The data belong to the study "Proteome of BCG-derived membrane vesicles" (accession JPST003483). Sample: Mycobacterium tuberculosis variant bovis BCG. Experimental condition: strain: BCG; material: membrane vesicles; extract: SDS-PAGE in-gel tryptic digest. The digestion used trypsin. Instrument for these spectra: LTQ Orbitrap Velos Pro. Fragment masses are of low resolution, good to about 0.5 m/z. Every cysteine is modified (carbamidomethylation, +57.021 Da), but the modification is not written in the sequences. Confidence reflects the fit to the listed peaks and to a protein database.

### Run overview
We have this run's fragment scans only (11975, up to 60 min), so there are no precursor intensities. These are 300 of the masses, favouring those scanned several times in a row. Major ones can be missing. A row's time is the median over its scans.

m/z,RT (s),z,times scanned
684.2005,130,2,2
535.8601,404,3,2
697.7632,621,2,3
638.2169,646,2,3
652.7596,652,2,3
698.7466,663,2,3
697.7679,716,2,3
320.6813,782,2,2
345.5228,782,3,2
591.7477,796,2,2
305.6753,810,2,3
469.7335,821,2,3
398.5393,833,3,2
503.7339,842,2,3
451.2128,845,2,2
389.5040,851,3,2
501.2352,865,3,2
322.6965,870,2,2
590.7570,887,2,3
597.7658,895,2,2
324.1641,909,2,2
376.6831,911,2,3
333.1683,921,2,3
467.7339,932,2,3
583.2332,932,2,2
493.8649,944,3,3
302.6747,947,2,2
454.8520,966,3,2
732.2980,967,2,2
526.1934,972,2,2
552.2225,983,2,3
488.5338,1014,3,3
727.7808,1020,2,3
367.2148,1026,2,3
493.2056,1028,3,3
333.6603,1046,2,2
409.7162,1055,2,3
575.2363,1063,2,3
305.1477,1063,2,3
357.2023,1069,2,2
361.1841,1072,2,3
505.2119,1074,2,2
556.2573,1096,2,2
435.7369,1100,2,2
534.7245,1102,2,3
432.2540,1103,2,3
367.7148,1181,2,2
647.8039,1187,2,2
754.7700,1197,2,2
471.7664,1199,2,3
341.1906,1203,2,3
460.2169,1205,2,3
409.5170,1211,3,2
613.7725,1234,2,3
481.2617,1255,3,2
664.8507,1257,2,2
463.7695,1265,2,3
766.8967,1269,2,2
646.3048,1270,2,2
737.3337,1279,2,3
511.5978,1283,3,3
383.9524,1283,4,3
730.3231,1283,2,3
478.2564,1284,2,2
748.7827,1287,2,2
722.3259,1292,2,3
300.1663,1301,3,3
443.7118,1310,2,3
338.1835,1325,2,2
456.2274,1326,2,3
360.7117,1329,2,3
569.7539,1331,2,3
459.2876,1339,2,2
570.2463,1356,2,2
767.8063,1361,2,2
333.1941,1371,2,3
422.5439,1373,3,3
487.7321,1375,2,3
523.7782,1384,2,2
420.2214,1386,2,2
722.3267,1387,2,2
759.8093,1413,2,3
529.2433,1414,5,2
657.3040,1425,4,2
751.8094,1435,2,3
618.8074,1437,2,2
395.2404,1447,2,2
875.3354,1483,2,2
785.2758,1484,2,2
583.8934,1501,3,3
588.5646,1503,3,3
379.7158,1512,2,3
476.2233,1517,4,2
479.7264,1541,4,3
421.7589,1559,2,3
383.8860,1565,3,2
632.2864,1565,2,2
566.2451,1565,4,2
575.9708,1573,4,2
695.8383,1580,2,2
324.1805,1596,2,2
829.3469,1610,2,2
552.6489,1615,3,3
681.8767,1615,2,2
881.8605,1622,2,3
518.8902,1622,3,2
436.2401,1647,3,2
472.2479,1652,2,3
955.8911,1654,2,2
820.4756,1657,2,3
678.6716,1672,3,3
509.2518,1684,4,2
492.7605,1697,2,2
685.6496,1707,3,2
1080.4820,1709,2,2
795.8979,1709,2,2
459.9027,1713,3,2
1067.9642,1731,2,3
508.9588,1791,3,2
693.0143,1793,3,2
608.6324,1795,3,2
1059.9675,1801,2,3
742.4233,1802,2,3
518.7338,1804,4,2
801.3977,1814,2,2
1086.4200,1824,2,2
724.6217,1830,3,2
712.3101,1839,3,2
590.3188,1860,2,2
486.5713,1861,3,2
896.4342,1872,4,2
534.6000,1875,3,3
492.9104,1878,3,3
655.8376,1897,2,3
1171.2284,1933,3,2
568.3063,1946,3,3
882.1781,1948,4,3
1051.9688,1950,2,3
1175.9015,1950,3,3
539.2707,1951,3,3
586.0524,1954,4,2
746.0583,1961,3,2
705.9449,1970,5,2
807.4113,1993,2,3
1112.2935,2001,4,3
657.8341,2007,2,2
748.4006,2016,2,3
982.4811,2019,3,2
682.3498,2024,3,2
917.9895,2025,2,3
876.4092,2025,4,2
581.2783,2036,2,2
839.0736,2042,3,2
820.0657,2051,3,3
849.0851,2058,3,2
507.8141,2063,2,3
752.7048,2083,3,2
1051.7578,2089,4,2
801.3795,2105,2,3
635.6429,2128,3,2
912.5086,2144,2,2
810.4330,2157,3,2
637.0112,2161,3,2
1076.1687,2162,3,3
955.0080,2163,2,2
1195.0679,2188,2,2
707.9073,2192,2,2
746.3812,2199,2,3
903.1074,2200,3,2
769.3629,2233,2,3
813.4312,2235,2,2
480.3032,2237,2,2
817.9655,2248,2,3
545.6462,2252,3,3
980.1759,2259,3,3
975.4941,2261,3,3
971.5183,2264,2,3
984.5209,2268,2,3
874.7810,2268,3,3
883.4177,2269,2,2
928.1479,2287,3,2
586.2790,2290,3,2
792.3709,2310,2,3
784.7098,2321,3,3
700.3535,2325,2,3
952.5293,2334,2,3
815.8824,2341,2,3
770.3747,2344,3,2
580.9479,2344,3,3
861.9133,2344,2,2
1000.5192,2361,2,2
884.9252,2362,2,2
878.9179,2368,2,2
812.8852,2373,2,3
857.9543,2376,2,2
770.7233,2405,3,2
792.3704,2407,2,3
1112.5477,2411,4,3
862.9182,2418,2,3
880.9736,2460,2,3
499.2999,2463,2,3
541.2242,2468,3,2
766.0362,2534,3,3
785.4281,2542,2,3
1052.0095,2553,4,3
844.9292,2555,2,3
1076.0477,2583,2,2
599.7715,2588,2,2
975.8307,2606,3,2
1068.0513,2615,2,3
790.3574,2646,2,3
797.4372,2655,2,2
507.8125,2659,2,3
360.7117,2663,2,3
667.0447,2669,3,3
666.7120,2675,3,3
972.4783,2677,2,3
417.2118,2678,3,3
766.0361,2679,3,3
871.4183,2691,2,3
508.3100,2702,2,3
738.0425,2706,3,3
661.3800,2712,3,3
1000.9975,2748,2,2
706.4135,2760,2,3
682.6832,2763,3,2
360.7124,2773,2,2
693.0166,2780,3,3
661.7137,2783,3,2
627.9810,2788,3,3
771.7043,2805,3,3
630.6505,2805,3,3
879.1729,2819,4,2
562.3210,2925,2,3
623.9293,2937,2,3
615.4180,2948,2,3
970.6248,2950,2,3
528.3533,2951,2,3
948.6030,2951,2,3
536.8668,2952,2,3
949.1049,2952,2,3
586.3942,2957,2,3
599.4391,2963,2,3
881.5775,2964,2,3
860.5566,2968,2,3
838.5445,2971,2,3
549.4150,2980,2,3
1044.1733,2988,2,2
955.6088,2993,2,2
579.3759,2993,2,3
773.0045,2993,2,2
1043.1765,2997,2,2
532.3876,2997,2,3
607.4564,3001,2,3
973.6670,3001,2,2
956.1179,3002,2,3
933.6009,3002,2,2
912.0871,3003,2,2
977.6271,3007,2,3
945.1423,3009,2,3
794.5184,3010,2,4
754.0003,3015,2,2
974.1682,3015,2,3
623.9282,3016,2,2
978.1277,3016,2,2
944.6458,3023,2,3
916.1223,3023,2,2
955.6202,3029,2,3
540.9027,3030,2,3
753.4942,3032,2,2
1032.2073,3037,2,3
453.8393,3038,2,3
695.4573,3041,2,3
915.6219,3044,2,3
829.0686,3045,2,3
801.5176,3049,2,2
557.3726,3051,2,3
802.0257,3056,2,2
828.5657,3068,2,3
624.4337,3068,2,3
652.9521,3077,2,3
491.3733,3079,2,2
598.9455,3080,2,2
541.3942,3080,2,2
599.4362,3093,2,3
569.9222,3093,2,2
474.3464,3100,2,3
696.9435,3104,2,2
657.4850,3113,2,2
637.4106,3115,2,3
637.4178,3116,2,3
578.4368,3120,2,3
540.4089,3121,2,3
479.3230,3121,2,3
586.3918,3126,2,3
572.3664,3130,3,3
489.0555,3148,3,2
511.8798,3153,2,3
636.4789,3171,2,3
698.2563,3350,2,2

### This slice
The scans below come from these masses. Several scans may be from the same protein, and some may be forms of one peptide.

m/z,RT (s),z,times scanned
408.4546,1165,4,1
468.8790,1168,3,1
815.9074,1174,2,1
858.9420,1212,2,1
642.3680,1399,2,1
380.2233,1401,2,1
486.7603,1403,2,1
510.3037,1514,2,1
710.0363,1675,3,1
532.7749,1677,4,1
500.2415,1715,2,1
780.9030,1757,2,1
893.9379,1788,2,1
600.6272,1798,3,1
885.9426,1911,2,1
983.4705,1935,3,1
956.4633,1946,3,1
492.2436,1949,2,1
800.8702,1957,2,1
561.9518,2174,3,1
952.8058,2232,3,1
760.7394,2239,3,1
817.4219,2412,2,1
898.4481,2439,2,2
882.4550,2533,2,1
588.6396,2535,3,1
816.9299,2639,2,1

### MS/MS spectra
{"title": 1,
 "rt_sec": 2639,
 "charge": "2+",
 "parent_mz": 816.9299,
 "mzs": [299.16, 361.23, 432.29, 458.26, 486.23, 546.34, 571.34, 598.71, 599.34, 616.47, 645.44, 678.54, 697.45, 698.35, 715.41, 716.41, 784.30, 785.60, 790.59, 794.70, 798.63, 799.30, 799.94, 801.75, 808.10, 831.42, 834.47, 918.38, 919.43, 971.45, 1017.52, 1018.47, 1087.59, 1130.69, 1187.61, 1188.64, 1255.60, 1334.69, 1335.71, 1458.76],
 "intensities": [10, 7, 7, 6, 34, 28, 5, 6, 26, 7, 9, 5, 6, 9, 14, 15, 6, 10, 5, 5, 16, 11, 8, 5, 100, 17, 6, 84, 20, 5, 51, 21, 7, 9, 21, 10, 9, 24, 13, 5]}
Peptide matches:
#1 QGIFGLVSDAVNAWR (prob. 99%)
Source protein: Isocitrate lyase 2 (icl2, Q8VJU4)
What each peak is: 299.16 (b3); 361.23 (y2); 432.29 (y3); 486.23 (b5-NH3); 546.34 (y4); 599.34 (b6-NH3); 616.47 (b6); 645.44 (y5); 697.45 (b7-H2O); 698.35 (y6-H2O or b7-NH3); 715.41 (b7); 716.41 (y6); 784.30 (b8-H2O); 808.10 (prec-H2O^2); 831.42 (y7); 918.38 (y8); 919.43 (y8+i); 971.45 (b10-NH3); 1017.52 (y9); 1018.47 (y9+i); 1087.59 (b11); 1130.69 (y10); 1187.61 (y11); 1188.64 (y11+i); 1255.60 (b13-NH3); 1334.69 (y12); 1335.71 (y12+i); 1458.76 (b14)

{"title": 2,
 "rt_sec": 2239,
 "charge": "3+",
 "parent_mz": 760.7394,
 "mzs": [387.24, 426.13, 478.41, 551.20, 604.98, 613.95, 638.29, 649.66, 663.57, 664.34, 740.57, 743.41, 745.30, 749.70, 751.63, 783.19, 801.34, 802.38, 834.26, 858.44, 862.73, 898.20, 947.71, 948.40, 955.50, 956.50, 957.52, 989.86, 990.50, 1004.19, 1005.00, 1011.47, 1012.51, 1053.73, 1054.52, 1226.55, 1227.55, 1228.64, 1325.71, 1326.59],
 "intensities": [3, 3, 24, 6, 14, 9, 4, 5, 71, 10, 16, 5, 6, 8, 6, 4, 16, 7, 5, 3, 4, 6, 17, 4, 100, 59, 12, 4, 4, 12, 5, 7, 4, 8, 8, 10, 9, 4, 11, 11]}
Peptide matches:
#1 PGPDLASYPLSQVPDDAAVLVR (prob. 99%)
Source protein: Isocitrate lyase 2 (icl2, Q8VJU4) (or a close relative)
What each peak is: 387.24 (y3); 478.41 (y9^2); 551.20 (b6); 604.98 (b12-H2O^2); 613.95 (b12^2); 638.29 (b7); 663.57 (b13^2); 740.57 (y14^2); 743.41 (y7); 801.34 (b8); 802.38 (b8+i); 858.44 (y8); 947.71 (b19^2); 955.50 (y9); 956.50 (y9+i); 1004.19 (b20^2); 1011.47 (b10); 1012.51 (b10+i); 1053.73 (b21^2); 1226.55 (b12); 1227.55 (b12+i); 1325.71 (b13); 1326.59 (b13+i)

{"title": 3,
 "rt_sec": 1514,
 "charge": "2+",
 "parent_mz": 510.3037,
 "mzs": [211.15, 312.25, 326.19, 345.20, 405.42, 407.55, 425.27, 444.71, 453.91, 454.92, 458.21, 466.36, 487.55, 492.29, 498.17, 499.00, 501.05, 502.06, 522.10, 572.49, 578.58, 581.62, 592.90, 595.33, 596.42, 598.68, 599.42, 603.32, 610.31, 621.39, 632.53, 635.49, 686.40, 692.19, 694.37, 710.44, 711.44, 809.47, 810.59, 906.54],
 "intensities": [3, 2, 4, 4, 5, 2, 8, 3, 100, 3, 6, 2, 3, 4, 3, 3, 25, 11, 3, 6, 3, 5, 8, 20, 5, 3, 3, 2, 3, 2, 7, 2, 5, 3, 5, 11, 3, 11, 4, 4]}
Peptide matches:
#1 IPVDHIVAR (prob. 99%)
Source protein: Isocitrate lyase 2 (icl2, Q8VJU4) (or a close relative)
What each peak is: 211.15 (b2); 345.20 (y3); 405.42 (y7^2); 425.27 (b4); 453.91 (y8^2); 501.05 (prec-H2O^2); 595.33 (y5); 596.42 (y5+i); 710.44 (y6); 711.44 (y6+i); 809.47 (y7); 810.59 (y7+i); 906.54 (y8)

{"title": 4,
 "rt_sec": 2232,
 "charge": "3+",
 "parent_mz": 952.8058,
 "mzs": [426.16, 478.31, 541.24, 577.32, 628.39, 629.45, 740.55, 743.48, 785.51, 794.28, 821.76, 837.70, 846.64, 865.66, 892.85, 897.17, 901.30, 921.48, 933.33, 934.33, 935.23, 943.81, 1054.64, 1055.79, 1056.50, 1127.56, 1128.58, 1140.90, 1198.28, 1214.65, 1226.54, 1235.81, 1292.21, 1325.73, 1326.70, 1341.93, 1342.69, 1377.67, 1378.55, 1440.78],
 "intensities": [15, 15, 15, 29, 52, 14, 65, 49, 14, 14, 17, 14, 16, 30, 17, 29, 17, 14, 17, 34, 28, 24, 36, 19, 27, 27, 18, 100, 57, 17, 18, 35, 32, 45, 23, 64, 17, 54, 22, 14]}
Relative to scan 2, the neutral mass is about 576.20 Da heavier. The peaks in common include scan 2's y7, y9^2 and y14^2. Moved by the same mass, divided by the ion's charge: scan 2's b6 to 1127.56 (b12 here), b7 to 1214.65 (b13 here), b8 to 1377.67 (b14 here), b19^2 to 1235.81 (b25^2 here), b20^2 to 1292.21 (b26^2 here).
Peptide matches:
#1 GSSTEDPGPDLASYPLSQVPDDAAVLVR (prob. 90%)
Source protein: Isocitrate lyase 2 (icl2, Q8VJU4) (or a close relative)
What each peak is: 478.31 (y9^2); 577.32 (b6); 628.39 (y6); 629.45 (y6+i); 740.55 (y14^2); 743.48 (y7); 785.51 (b16-H2O^2); 794.28 (b16^2); 865.66 (y16^2); 901.30 (y17^2); 1054.64 (y10); 1055.79 (y10+i); 1056.50 (b11); 1127.56 (b12); 1128.58 (b12+i); 1140.90 (y22^2); 1198.28 (y23^2); 1214.65 (b13); 1226.54 (b25-H2O^2); 1235.81 (b25^2); 1292.21 (b26^2); 1341.93 (b27^2); 1377.67 (b14); 1378.55 (b14+i)

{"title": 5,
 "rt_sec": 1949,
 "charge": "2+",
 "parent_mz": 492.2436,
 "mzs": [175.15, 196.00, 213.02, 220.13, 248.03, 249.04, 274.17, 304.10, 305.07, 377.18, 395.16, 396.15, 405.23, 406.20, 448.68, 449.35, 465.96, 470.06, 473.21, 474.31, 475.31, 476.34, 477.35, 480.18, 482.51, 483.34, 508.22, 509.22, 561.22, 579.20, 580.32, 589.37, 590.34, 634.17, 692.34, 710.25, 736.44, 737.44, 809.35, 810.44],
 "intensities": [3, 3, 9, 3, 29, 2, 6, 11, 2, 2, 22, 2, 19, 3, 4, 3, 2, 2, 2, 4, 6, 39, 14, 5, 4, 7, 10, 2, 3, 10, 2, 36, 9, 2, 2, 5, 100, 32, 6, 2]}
Peptide matches:
#1 SCFLAMVR (prob. 99%)
Source protein: Isocitrate lyase 2 (icl2, Q8VJU4) (or a close relative)
What each peak is: 175.15 (y1); 220.13 (a2); 248.03 (b2); 274.17 (y2); 395.16 (b3); 396.15 (b3+i); 405.23 (y3); 406.20 (y3+i); 448.68 (y7^2); 476.34 (y4); 477.35 (y4+i); 480.18 (a4); 483.34 (prec-H2O^2); 508.22 (b4); 509.22 (b4+i); 561.22 (b5-H2O); 579.20 (b5); 580.32 (b5+i); 589.37 (y5); 590.34 (y5+i); 692.34 (b6-H2O); 710.25 (b6); 736.44 (y6); 737.44 (y6+i); 809.35 (b7); 810.44 (b7+i)

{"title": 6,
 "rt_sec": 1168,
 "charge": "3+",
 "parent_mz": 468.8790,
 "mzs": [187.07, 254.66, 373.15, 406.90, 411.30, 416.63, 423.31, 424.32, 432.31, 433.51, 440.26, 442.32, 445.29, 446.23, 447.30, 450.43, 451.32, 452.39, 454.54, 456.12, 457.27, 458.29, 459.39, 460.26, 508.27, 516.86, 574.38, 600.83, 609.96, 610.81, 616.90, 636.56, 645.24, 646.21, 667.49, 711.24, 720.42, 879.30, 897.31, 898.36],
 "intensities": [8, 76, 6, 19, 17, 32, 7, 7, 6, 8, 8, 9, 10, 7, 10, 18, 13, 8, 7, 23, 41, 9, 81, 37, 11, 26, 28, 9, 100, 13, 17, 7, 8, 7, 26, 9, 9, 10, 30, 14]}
Peptide matches:
#1 ADADTGHGGDPHVR (prob. 90%)
Source protein: Isocitrate lyase 2 (icl2, Q8VJU4)
What each peak is: 187.07 (b2); 254.66 (y4^2); 373.15 (b4); 406.90 (y12^3); 411.30 (y3); 440.26 (b10-H2O^2); 445.29 (y13^3); 456.12 (b5-H2O); 508.27 (y4); 516.86 (y10^2); 574.38 (y11^2); 600.83 (y12-H2O^2); 609.96 (y12^2); 667.49 (y13^2); 879.30 (b10-H2O); 897.31 (b10); 898.36 (b10+i)

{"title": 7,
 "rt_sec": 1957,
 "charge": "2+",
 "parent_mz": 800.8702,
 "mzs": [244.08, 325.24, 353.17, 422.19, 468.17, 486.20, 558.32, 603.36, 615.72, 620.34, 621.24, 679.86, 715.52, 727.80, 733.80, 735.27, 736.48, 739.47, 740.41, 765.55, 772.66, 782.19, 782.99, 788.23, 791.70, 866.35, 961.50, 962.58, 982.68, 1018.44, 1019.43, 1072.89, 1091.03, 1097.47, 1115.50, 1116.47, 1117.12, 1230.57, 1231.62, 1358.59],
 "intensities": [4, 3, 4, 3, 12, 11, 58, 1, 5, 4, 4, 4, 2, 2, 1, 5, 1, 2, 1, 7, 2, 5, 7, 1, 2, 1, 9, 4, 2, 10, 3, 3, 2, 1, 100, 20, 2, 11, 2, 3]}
Peptide matches:
#1 ELGADPPWDCELAK (prob. 99%)
Source protein: Isocitrate lyase 2 (icl2, Q8VJU4) (or a close relative)
What each peak is: 353.17 (b4-H2O); 468.17 (b5-H2O); 486.20 (b5); 558.32 (y9^2); 615.72 (y10^2); 620.34 (y5); 679.86 (y12^2); 735.27 (y6); 866.35 (b8); 1018.44 (y8); 1019.43 (y8+i); 1097.47 (y9-H2O); 1115.50 (y9); 1116.47 (y9+i); 1230.57 (y10); 1231.62 (y10+i); 1358.59 (y12)

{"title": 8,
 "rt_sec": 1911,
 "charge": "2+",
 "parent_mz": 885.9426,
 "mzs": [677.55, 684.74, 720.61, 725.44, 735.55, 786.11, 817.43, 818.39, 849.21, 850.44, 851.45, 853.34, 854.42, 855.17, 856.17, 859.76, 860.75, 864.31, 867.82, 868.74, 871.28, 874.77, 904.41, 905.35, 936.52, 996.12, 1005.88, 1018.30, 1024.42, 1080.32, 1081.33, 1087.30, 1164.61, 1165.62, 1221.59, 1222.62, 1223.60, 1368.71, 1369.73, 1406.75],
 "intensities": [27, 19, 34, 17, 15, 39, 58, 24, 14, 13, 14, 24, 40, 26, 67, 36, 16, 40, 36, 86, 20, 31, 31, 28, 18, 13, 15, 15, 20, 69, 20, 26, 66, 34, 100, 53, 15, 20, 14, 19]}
Peptide matches:
#1 SITTFGPYSPGQAVSMK (prob. 99%)
Source protein: Isocitrate lyase 2 (icl2, Q8VJU4) (or a close relative)
What each peak is: 735.55 (y14^2); 786.11 (y15^2); 817.43 (y8); 818.39 (y8+i); 904.41 (y9); 936.52 (b9-H2O); 1164.61 (y11); 1165.62 (y11+i); 1221.59 (y12); 1222.62 (y12+i); 1368.71 (y13); 1369.73 (y13+i); 1406.75 (b14)

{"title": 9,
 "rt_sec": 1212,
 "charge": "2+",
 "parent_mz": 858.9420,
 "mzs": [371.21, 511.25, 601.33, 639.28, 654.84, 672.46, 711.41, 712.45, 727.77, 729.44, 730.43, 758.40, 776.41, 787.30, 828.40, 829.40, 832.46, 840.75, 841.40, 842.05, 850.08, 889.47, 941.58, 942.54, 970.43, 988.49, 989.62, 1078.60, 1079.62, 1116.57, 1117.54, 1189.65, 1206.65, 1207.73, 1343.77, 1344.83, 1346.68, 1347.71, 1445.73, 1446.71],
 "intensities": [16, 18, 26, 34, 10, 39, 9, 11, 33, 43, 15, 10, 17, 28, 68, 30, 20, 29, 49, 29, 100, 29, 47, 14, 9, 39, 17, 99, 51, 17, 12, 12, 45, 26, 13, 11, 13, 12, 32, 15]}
Peptide matches:
#1 GSTQHQHLVQTEVPR (prob. 99%)
Source protein: Isocitrate lyase 2 (icl2, Q8VJU4) (or a close relative)
What each peak is: 371.21 (y3); 511.25 (b5); 601.33 (y5); 639.28 (b6); 672.46 (y11^2); 711.41 (y6-H2O); 712.45 (y6-NH3); 729.44 (y6); 730.43 (y6+i); 758.40 (b7-H2O); 776.41 (b7); 828.40 (y7); 829.40 (y7+i); 850.08 (prec-H2O^2); 889.47 (b8); 941.58 (y8); 942.54 (y8+i); 970.43 (b9-H2O); 988.49 (b9); 989.62 (b9+i); 1078.60 (y9); 1079.62 (y9+i); 1116.57 (b10); 1117.54 (b10+i); 1189.65 (y10-NH3 or a11); 1206.65 (y10); 1207.73 (y10+i); 1343.77 (y11); 1344.83 (y11+i); 1346.68 (b12); 1347.71 (b12+i); 1445.73 (b13); 1446.71 (b13+i)

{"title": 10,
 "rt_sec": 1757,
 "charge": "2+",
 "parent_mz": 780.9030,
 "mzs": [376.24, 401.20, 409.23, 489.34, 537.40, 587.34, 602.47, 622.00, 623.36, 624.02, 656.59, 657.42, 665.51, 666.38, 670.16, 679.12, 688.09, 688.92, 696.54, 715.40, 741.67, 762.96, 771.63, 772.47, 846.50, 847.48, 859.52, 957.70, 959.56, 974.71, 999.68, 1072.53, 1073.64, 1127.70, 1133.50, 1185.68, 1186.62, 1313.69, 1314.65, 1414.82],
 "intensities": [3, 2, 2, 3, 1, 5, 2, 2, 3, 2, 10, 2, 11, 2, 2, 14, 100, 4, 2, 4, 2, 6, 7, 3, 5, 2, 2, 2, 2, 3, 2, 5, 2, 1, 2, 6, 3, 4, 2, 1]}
Peptide matches:
#1 ADERDQPFLLGATK (prob. 99%)
Source protein: Isocitrate lyase 2 (icl2, Q8VJU4) (or a close relative)
What each peak is: 376.24 (y4); 489.34 (y5); 587.34 (b5); 602.47 (y6); 623.36 (y11^2); 679.12 (y12-H2O^2); 688.09 (y12^2); 715.40 (b6); 846.50 (y8); 847.48 (y8+i); 974.71 (y9); 1072.53 (b9); 1073.64 (b9+i); 1185.68 (b10); 1186.62 (b10+i); 1313.69 (b12); 1314.65 (b12+i); 1414.82 (b13)

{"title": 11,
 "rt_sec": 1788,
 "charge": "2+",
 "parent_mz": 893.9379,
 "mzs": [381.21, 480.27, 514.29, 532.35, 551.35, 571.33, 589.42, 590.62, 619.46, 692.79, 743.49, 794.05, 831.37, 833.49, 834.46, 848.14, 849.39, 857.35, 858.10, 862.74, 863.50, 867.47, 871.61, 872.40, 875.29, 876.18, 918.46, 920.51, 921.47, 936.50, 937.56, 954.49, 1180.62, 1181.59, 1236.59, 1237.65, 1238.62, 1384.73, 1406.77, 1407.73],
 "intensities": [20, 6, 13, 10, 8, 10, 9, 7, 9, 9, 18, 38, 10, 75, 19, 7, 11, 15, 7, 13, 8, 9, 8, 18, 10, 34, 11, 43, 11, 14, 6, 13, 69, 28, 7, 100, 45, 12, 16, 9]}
Relative to scan 8, the neutral mass is about 15.99 Da heavier. The peaks in common include scan 8's b14. Moved by the same mass: that scan's y8 to 833.49, y9 to 920.51, y11 to 1180.62, y12 to 1237.65, y13 to 1384.73.
Peptide matches:
#1 SITTFGPYSPGQAVSM[Oxidation]K (prob. 99%)
Source protein: Isocitrate lyase 2 (icl2, Q8VJU4) (or a close relative)
What each peak is: 381.21 (y3); 480.27 (y4); 532.35 (b5-H2O); 551.35 (y5); 589.42 (b6-H2O); 619.46 (y12^2); 692.79 (y13^2); 743.49 (y14^2); 794.05 (y15^2); 833.49 (y8); 834.46 (y8+i); 849.39 (b8-H2O); 867.47 (b8); 920.51 (y9); 921.47 (y9+i); 936.50 (b9-H2O); 937.56 (b9-H2O+i); 954.49 (b9); 1180.62 (y11); 1181.59 (y11+i); 1236.59 (b12); 1237.65 (y12); 1238.62 (y12+i); 1384.73 (y13); 1406.77 (b14); 1407.73 (b14+i)

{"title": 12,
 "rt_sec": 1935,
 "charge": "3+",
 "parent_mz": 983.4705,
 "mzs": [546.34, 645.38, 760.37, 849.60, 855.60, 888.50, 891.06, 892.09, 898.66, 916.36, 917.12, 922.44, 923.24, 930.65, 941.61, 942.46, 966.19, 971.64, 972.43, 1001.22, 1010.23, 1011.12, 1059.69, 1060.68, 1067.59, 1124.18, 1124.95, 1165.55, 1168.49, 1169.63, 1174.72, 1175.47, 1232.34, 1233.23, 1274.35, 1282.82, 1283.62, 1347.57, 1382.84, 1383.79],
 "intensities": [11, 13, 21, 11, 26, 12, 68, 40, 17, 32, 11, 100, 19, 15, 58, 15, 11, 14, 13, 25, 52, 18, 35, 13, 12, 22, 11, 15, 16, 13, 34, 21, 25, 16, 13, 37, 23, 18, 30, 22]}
Peptide matches:
#1 AIAETDTEVHTPFEQDFEKDVAATQR (prob. 99%)
Source protein: Isocitrate lyase 2 (icl2, Q8VJU4) (or a close relative)
What each peak is: 546.34 (y5); 645.38 (y6); 760.37 (y7); 855.60 (y22^3); 888.50 (y8); 891.06 (y15^2); 898.66 (y23^3); 922.44 (y24^3); 941.61 (y16^2); 1001.22 (y17-H2O^2); 1010.23 (y17^2); 1059.69 (y18^2); 1067.59 (b10); 1124.18 (y19^2); 1168.49 (b11); 1169.63 (b11+i); 1174.72 (y20^2); 1232.34 (y21^2); 1282.82 (y22^2); 1347.57 (y23^2); 1382.84 (y24^2)

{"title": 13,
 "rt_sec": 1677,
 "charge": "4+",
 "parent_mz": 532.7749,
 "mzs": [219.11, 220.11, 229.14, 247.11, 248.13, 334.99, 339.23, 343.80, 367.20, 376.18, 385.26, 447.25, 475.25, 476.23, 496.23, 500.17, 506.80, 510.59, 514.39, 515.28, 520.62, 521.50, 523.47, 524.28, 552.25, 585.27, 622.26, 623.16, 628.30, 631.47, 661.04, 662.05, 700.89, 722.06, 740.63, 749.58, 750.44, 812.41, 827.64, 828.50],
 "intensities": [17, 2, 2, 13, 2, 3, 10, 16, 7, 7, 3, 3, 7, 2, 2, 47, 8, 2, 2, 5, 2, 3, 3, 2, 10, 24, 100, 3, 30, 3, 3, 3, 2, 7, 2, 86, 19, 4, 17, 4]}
Peptide matches:
#1 FVEVGVPGYHIEDQRPGTK (prob. 90%)
Source protein: Isocitrate lyase 2 (icl2, Q8VJU4) (or a close relative)
What each peak is: 219.11 (a2); 229.14 (b2-H2O); 247.11 (b2); 343.80 (y6^2); 376.18 (b3); 385.26 (y4-NH3); 475.25 (b4); 476.23 (b4+i); 500.17 (y13^3); 552.25 (y15^3); 585.27 (y16^3); 628.30 (y17^3); 631.47 (b6); 700.89 (y12^2); 722.06 (b13^2); 749.58 (y13^2); 827.64 (y15^2)

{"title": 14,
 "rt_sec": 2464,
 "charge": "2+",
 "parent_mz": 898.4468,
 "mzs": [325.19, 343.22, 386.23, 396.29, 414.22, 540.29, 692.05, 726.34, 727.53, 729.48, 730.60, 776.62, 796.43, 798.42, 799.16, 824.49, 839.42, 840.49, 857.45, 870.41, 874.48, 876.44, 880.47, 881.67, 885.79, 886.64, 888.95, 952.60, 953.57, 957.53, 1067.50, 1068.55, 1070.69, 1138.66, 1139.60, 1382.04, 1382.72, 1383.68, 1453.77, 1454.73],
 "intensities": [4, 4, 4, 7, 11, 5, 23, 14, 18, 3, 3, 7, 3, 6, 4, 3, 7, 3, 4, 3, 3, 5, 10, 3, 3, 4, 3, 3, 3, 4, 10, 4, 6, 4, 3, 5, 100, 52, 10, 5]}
Peptide matches:
#1 SLAAAPFADILWM[Dioxidation]ETK (prob. 80%)
#2 SLAAAPFADILW[Dioxidation]METK (prob. 5%)
Same sequence; the site is what is uncertain.
Source protein: Isocitrate lyase 2 (icl2, Q8VJU4) (or a close relative)
What each peak is under the best match: 325.19 (b4-H2O); 343.22 (b4); 386.23 (a5); 396.29 (b5-H2O); 414.22 (b5); 540.29 (y4); 692.05 (y11^2); 726.34 (y5); 727.53 (y12^2); 729.48 (b8); 798.42 (y14^2); 839.42 (y6); 840.49 (y6+i); 952.60 (y7); 957.53 (b10); 1067.50 (y8); 1068.55 (y8+i); 1070.69 (b11); 1138.66 (y9); 1139.60 (y9+i); 1382.72 (y11); 1383.68 (y11+i); 1453.77 (y12); 1454.73 (y12+i)

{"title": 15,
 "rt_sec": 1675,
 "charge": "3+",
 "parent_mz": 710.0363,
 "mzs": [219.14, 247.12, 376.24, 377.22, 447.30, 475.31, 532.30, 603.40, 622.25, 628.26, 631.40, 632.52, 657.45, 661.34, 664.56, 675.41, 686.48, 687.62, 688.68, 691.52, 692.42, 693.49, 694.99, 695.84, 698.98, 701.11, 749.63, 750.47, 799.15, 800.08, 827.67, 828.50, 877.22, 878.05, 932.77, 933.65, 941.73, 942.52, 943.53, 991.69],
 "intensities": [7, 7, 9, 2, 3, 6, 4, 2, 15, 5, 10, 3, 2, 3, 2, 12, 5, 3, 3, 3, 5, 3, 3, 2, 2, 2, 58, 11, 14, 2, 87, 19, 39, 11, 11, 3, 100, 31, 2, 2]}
Same neutral mass as scan 13, at another charge and at about the same time. The peaks in common include scan 13's b2, b3, b4, b6, y12^2, y13^2 and y15^2.
Peptide matches:
#1 FVEVGVPGYHIEDQRPGTK (prob. 99%)
Source protein: Isocitrate lyase 2 (icl2, Q8VJU4) (or a close relative)
What each peak is: 219.14 (a2); 247.12 (b2); 376.24 (b3); 377.22 (b3+i); 447.30 (a4); 475.31 (b4); 532.30 (b5); 631.40 (b6); 632.52 (b6+i); 664.56 (b12^2); 686.48 (y6); 701.11 (y12^2); 749.63 (y13^2); 799.15 (y14^2); 827.67 (y15^2); 877.22 (y16^2); 932.77 (y17-H2O^2 or b17-NH3^2); 941.73 (y17^2)

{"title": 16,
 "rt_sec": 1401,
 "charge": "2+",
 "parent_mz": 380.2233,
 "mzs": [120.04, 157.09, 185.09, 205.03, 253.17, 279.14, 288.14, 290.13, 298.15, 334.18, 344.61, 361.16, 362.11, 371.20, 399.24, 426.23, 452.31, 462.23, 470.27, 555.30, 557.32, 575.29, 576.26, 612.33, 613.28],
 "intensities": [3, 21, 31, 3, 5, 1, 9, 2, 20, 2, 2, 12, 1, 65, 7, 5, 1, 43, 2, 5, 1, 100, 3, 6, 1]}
Peptide matches:
#1 ALLTADR (prob. 99%)
Source protein: Isocitrate lyase 2 (icl2, Q8VJU4) (or a close relative)
What each peak is: 157.09 (a2 or y1-H2O); 185.09 (b2); 288.14 (y5^2); 290.13 (y2); 298.15 (b3); 361.16 (y3); 362.11 (y3+i); 371.20 (prec-H2O^2); 399.24 (b4); 452.31 (b5-H2O); 462.23 (y4); 470.27 (b5); 575.29 (y5); 576.26 (y5+i)

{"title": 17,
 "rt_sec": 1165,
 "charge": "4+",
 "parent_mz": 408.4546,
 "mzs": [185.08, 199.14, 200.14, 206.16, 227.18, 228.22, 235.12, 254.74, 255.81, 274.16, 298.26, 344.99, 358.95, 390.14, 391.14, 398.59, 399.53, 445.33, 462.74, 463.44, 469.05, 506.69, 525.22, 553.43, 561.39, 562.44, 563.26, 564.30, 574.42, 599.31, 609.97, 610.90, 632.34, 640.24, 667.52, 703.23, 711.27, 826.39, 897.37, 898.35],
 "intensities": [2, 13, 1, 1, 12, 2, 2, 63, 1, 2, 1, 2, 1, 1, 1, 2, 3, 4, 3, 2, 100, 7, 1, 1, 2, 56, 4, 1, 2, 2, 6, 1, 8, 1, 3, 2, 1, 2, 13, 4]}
Against scan 6, the neutral mass is about 226.17 Da heavier. The peaks in common include scan 6's y4^2, y12^2, y13^2 and y13^3.
Peptide matches:
#1 IIADADTGHGGDPHVR (prob. 99%)
Source protein: Isocitrate lyase 2 (icl2, Q8VJU4)
What each peak is: 199.14 (a2); 227.18 (b2); 254.74 (y4^2); 344.99 (y10^3); 445.33 (y13^3); 469.05 (y14^3); 506.69 (y15^3); 562.44 (b12^2); 609.97 (y12^2); 667.52 (y13^2)

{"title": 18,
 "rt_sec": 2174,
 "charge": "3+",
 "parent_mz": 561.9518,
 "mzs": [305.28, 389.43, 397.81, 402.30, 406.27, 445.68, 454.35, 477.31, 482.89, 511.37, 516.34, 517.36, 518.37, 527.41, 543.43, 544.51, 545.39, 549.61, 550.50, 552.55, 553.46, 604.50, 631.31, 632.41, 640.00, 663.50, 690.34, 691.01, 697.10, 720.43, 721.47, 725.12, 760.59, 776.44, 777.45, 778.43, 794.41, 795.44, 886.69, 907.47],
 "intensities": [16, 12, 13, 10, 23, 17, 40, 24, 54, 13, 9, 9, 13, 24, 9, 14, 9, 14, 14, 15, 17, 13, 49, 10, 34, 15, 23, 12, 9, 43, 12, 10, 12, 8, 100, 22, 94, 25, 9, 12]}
Peptide matches:
#1 M[Oxidation]GIEAIYLGGWATSAK (prob. 99%)
Source protein: Isocitrate lyase 2 (icl2, Q8VJU4) (or a close relative)
What each peak is: 305.28 (y3); 389.43 (y8^2); 406.27 (y4); 454.35 (b8^2); 477.31 (y5); 482.89 (b9^2); 511.37 (b10^2); 518.37 (b5 or y10-H2O^2); 527.41 (y10^2); 604.50 (b11^2); 631.31 (b6); 632.41 (b6+i); 640.00 (b12^2); 663.50 (y6); 690.34 (b13^2); 720.43 (y7); 721.47 (y7+i); 725.12 (b14-H2O^2); 776.44 (b7-H2O); 777.45 (y8); 778.43 (y8+i); 794.41 (b7); 795.44 (b7+i); 907.47 (b8)

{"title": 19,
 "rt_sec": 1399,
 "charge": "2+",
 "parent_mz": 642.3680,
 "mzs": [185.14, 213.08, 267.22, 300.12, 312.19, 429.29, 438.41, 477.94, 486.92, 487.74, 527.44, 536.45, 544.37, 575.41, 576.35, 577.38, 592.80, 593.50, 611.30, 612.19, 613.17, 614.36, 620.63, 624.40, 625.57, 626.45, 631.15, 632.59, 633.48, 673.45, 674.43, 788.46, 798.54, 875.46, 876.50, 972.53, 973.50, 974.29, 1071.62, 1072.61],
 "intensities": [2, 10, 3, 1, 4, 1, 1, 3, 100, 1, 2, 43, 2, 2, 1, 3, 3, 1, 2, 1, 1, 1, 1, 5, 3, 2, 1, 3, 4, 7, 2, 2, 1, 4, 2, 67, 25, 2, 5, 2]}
Peptide matches:
#1 VLVPSDEQIKR (prob. 99%)
Source protein: Isocitrate lyase 2 (icl2, Q8VJU4) (or a close relative)
What each peak is: 185.14 (a2); 213.08 (b2); 312.19 (b3); 477.94 (y8-H2O^2); 486.92 (y8^2); 536.45 (y9^2); 544.37 (y4); 592.80 (y10^2); 611.30 (b6); 633.48 (prec-H2O^2); 673.45 (y5); 674.43 (y5+i); 875.46 (y7); 876.50 (y7+i); 972.53 (y8); 973.50 (y8+i); 1071.62 (y9); 1072.61 (y9+i)

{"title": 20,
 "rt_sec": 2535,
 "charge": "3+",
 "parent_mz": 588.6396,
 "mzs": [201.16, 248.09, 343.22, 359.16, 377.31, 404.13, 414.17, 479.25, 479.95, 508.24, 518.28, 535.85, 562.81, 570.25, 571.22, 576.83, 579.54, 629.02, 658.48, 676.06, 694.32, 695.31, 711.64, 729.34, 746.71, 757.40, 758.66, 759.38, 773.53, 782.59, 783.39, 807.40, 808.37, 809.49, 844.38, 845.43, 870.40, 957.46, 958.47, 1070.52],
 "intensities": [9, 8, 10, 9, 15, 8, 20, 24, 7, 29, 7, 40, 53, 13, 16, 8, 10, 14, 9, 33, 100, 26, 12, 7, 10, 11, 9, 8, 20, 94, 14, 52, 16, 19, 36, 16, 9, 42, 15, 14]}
Peptide matches:
#1 SLAAAPFADILWMETK (prob. 99%)
Source protein: Isocitrate lyase 2 (icl2, Q8VJU4) (or a close relative)
What each peak is: 201.16 (b2); 248.09 (y2); 343.22 (b4); 359.16 (y3-H2O); 377.31 (y3); 404.13 (y6^2); 414.17 (b5); 479.25 (b10^2); 508.24 (y4); 518.28 (y8^2); 535.85 (b11^2); 629.02 (b12^2); 658.48 (b7); 676.06 (y11^2); 694.32 (y5); 695.31 (y5+i); 711.64 (y12^2); 729.34 (b8); 746.71 (y13^2); 773.53 (y14-H2O^2); 782.59 (y14^2); 807.40 (y6); 808.37 (y6+i); 809.49 (b15^2); 844.38 (b9); 845.43 (b9+i); 957.46 (b10); 958.47 (b10+i); 1070.52 (b11)

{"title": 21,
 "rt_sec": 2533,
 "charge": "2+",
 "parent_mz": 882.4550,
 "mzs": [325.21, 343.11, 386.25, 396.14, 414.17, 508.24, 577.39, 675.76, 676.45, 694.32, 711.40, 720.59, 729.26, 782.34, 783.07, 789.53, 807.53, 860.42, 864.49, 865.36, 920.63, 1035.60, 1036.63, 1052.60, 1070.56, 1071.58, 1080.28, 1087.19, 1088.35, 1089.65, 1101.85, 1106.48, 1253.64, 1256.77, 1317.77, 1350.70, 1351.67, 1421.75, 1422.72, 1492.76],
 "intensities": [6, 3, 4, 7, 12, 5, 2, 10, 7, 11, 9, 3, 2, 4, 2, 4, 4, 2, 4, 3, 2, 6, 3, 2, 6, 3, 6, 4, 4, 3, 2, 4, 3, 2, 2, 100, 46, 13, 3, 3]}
Same neutral mass as scan 20, in a different charge state and at about the same time. Recurring here: that scan's b5, b8, b11, y4, y5, y6, y11^2 and y14^2.
Peptide matches:
#1 SLAAAPFADILWMETK (prob. 99%)
Source protein: Isocitrate lyase 2 (icl2, Q8VJU4) (or a close relative)
What each peak is: 325.21 (b4-H2O); 343.11 (b4); 386.25 (a5); 396.14 (b5-H2O); 414.17 (b5); 508.24 (y4); 675.76 (y11^2); 694.32 (y5); 711.40 (b8-H2O or y12^2); 729.26 (b8); 782.34 (y14^2); 789.53 (y6-H2O); 807.53 (y6); 920.63 (y7); 1035.60 (y8); 1036.63 (y8+i); 1052.60 (b11-H2O); 1070.56 (b11); 1071.58 (b11+i); 1089.65 (y9-NH3); 1106.48 (y9); 1253.64 (y10); 1256.77 (b12); 1350.70 (y11); 1351.67 (y11+i); 1421.75 (y12); 1422.72 (y12+i); 1492.76 (y13)

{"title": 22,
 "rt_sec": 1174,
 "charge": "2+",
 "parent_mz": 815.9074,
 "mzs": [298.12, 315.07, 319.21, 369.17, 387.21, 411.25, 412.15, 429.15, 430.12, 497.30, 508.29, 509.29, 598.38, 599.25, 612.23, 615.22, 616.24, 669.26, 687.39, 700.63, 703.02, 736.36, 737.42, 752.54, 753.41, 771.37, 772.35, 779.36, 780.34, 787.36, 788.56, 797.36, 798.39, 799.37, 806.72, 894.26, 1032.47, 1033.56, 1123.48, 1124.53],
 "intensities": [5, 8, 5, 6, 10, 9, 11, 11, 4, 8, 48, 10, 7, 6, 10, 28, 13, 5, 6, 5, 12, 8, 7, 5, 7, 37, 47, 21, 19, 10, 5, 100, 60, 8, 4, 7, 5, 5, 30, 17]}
Relative to scan 6, the neutral mass is about 226.19 Da heavier. The peaks in common include that scan's y3 and y4. Moved by the same mass: that scan's b4 to 599.25 (b6 here), b10 to 1123.48 (b12 here).
Peptide matches:
#1 IIADADTGHGGDPHVR (prob. 65%)
Source protein: Isocitrate lyase 2 (icl2, Q8VJU4), if the peptide is right
What each peak is: 298.12 (b3); 411.25 (y3); 508.29 (y4); 509.29 (y4+i); 599.25 (b6); 703.02 (y14^2); 1032.47 (y10); 1123.48 (b12); 1124.53 (b12+i)

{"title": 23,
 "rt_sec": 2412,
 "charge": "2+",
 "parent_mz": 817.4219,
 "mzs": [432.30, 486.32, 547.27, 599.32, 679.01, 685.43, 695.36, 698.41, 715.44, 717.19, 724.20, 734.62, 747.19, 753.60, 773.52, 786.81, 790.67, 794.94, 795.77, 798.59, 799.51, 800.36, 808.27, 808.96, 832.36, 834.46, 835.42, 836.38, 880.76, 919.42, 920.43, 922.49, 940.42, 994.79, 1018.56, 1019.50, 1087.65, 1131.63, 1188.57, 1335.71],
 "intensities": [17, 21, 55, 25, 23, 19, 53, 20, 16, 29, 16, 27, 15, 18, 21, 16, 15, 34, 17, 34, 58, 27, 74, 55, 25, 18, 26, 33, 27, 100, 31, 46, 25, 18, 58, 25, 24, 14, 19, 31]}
Compared with scan 1, this peptide measures about 0.98 Da heavier. Shared peaks include scan 1's b7, b11 and y3.
Peptide matches:
#1 QGIFGLVSDAVN[Deamidated]AWR (prob. 98%)
Source protein: Isocitrate lyase 2 (icl2, Q8VJU4)
What each peak is: 432.30 (y3); 486.32 (b5-NH3); 547.27 (y4); 599.32 (b6-NH3); 698.41 (b7-NH3); 715.44 (b7); 753.60 (y14^2); 808.27 (prec-H2O^2); 832.36 (y7); 919.42 (y8); 920.43 (y8+i); 1018.56 (y9); 1019.50 (y9+i); 1087.65 (b11); 1131.63 (y10); 1188.57 (y11); 1335.71 (y12)

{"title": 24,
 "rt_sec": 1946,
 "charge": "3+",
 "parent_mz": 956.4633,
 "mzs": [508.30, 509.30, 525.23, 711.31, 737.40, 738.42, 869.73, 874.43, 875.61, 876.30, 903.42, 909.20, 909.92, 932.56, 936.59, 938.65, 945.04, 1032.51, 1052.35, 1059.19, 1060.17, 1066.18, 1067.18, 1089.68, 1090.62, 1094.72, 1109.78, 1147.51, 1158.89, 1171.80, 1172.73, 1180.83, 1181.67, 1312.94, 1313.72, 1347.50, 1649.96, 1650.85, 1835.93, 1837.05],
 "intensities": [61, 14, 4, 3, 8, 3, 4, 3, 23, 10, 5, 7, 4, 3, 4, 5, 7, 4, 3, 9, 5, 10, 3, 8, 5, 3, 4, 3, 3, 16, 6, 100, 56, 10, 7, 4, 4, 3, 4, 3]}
Relative to scan 6, the neutral mass is about 1462.75 Da heavier. Recurring here: scan 6's y4. Shifted by that mass: scan 6's b2 to 1649.96 (b15 here), b4 to 1835.93 (b17 here).
Peptide matches:
#1 AATPAYDFRPFIIADADTGHGGDPHVR (prob. 90%)
Source protein: Isocitrate lyase 2 (icl2, Q8VJU4)
What each peak is: 508.30 (y4); 509.30 (y4+i); 737.40 (y7); 738.42 (y7+i); 874.43 (y8); 875.61 (y24^3); 1032.51 (y10); 1066.18 (b20^2); 1089.68 (y20^2); 1094.72 (b21^2); 1147.51 (y11); 1171.80 (b23-H2O^2); 1180.83 (b23^2); 1312.94 (y24^2); 1649.96 (b15); 1650.85 (b15+i); 1835.93 (b17); 1837.05 (b17+i)

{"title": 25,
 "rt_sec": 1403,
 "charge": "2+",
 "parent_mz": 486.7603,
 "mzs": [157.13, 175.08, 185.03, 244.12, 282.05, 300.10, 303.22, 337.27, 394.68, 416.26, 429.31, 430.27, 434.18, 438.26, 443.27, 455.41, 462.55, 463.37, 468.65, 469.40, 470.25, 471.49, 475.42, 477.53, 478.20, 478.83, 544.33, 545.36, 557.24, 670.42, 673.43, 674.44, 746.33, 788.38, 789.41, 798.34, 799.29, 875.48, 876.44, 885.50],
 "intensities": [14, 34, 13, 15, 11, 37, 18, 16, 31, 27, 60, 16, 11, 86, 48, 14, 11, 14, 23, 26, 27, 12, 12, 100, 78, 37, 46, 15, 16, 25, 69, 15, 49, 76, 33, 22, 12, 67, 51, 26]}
Relative to scan 19, the neutral mass is about 311.22 Da lighter. The peaks in common include scan 19's y4, y5 and y7. Moved by the same mass: scan 19's b6 to 300.10 (b3 here).
Peptide matches:
#1 PSDEQIKR (prob. 99%)
Source protein: Isocitrate lyase 2 (icl2, Q8VJU4) (or a close relative)
What each peak is: 157.13 (a2 or y1-H2O); 175.08 (y1); 185.03 (b2); 282.05 (b3-H2O); 300.10 (b3); 303.22 (y2); 337.27 (y5^2); 394.68 (y6^2); 416.26 (y3); 438.26 (y7^2); 477.53 (prec-H2O^2); 544.33 (y4); 545.36 (y4+i); 557.24 (b5); 670.42 (b6); 673.43 (y5); 674.44 (y5+i); 788.38 (y6); 789.41 (y6+i); 798.34 (b7); 799.29 (b7+i); 875.48 (y7)

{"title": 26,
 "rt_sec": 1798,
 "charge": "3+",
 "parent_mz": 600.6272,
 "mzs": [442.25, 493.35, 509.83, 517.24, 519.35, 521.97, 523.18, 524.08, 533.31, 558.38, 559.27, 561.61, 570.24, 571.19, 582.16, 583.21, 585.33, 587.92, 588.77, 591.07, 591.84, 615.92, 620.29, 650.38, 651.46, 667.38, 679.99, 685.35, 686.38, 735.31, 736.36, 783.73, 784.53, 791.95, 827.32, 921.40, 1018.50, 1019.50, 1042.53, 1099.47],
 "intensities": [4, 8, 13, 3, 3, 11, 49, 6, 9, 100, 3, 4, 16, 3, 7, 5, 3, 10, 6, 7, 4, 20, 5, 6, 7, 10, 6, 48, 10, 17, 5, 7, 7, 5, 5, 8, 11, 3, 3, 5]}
Against scan 7, the neutral mass is about 199.13 Da heavier. Recurring here: that scan's y5, y6, y8, y9^2, y10^2 and y12^2. Moved by the same mass: scan 7's b5 to 685.35 (b7 here).
Peptide matches:
#1 AKELGADPPWDCELAK (prob. 99%)
Source protein: Isocitrate lyase 2 (icl2, Q8VJU4) (or a close relative)
What each peak is: 509.83 (y8^2); 533.31 (b10^2); 558.38 (y9^2); 570.24 (b6); 571.19 (b6+i); 615.92 (y10^2); 620.29 (y5); 651.46 (y11^2); 667.38 (b7-H2O); 679.99 (y12^2); 685.35 (b7); 686.38 (b7+i); 735.31 (y6); 827.32 (b15^2); 921.40 (y7); 1018.50 (y8); 1019.50 (y8+i)

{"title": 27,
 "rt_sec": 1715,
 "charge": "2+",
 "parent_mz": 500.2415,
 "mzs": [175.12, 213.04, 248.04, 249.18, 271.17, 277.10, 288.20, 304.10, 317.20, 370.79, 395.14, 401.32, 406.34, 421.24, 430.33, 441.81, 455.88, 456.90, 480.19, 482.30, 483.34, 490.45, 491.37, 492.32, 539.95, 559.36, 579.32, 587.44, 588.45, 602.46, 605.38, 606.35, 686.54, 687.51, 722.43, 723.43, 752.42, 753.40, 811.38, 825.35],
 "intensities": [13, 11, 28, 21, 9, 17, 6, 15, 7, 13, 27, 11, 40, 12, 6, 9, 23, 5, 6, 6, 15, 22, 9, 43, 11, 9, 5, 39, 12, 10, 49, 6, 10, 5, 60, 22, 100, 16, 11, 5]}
Relative to scan 5, the neutral mass is about 16.00 Da heavier. Shared peaks include scan 5's b2, b3, b5 and y1. Moved by the same mass: scan 5's b7 to 825.35, y3 to 421.24, y4 to 492.32, y5 to 605.38, y6 to 752.42.
Peptide matches:
#1 SCFLAM[Oxidation]VR (prob. 99%)
Source protein: Isocitrate lyase 2 (icl2, Q8VJU4) (or a close relative)
What each peak is: 175.12 (y1); 248.04 (b2); 395.14 (b3); 421.24 (y3); 480.19 (a4); 492.32 (y4); 579.32 (b5); 605.38 (y5); 606.35 (y5+i); 752.42 (y6); 753.40 (y6+i); 825.35 (b7)

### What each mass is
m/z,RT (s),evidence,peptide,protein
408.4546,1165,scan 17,IIADADTGHGGDPHVR,icl2
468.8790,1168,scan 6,ADADTGHGGDPHVR,icl2
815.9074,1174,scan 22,IIADADTGHGGDPHVR (uncertain),"icl2, if the peptide is right"
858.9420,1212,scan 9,GSTQHQHLVQTEVPR,icl2 (or a close relative)
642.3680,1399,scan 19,VLVPSDEQIKR,icl2 (or a close relative)
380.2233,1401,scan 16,ALLTADR,icl2 (or a close relative)
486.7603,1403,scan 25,PSDEQIKR,icl2 (or a close relative)
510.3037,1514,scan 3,IPVDHIVAR,icl2 (or a close relative)
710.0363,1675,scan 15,FVEVGVPGYHIEDQRPGTK,icl2 (or a close relative)
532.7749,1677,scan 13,FVEVGVPGYHIEDQRPGTK,icl2 (or a close relative)
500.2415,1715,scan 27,SCFLAM[Oxidation]VR,icl2 (or a close relative)
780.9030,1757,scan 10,ADERDQPFLLGATK,icl2 (or a close relative)
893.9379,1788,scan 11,SITTFGPYSPGQAVSM[Oxidation]K,icl2 (or a close relative)
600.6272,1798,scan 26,AKELGADPPWDCELAK,icl2 (or a close relative)
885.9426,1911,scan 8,SITTFGPYSPGQAVSMK,icl2 (or a close relative)
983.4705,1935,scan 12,AIAETDTEVHTPFEQDFEKDVAATQR,icl2 (or a close relative)
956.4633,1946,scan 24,AATPAYDFRPFIIADADTGHGGDPHVR,icl2
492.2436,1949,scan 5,SCFLAMVR,icl2 (or a close relative)
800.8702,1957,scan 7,ELGADPPWDCELAK,icl2 (or a close relative)
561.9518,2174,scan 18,M[Oxidation]GIEAIYLGGWATSAK,icl2 (or a close relative)
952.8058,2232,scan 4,GSSTEDPGPDLASYPLSQVPDDAAVLVR,icl2 (or a close relative)
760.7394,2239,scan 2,PGPDLASYPLSQVPDDAAVLVR,icl2 (or a close relative)
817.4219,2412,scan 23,QGIFGLVSDAVN[Deamidated]AWR,icl2
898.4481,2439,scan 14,SLAAAPFADILWM[Dioxidation]ETK (site uncertain),icl2 (or a close relative)
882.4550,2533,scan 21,SLAAAPFADILWMETK,icl2 (or a close relative)
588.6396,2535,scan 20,SLAAAPFADILWMETK,icl2 (or a close relative)
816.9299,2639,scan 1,QGIFGLVSDAVNAWR,icl2

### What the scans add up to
- Scans 1, 2, 3, 4, 5, 6, 7, 8, 9, 10, 11, 12, 13, 14, 15, 16, 17, 18, 19, 20, 21, 23, 24, 25, 26 and 27: 20 peptides of Isocitrate lyase 2 (icl2, Q8VJU4). These scans cover residues 2-27, 53-61, 80-96, 98-148, 163-189, 195-213, 222-232, 265-278, 286-293, 326-340, 412-427, 446-461 and 594-608 of its 766 residues. 16 of the peptides could also come from a close relative. Scan 22 may belong here too.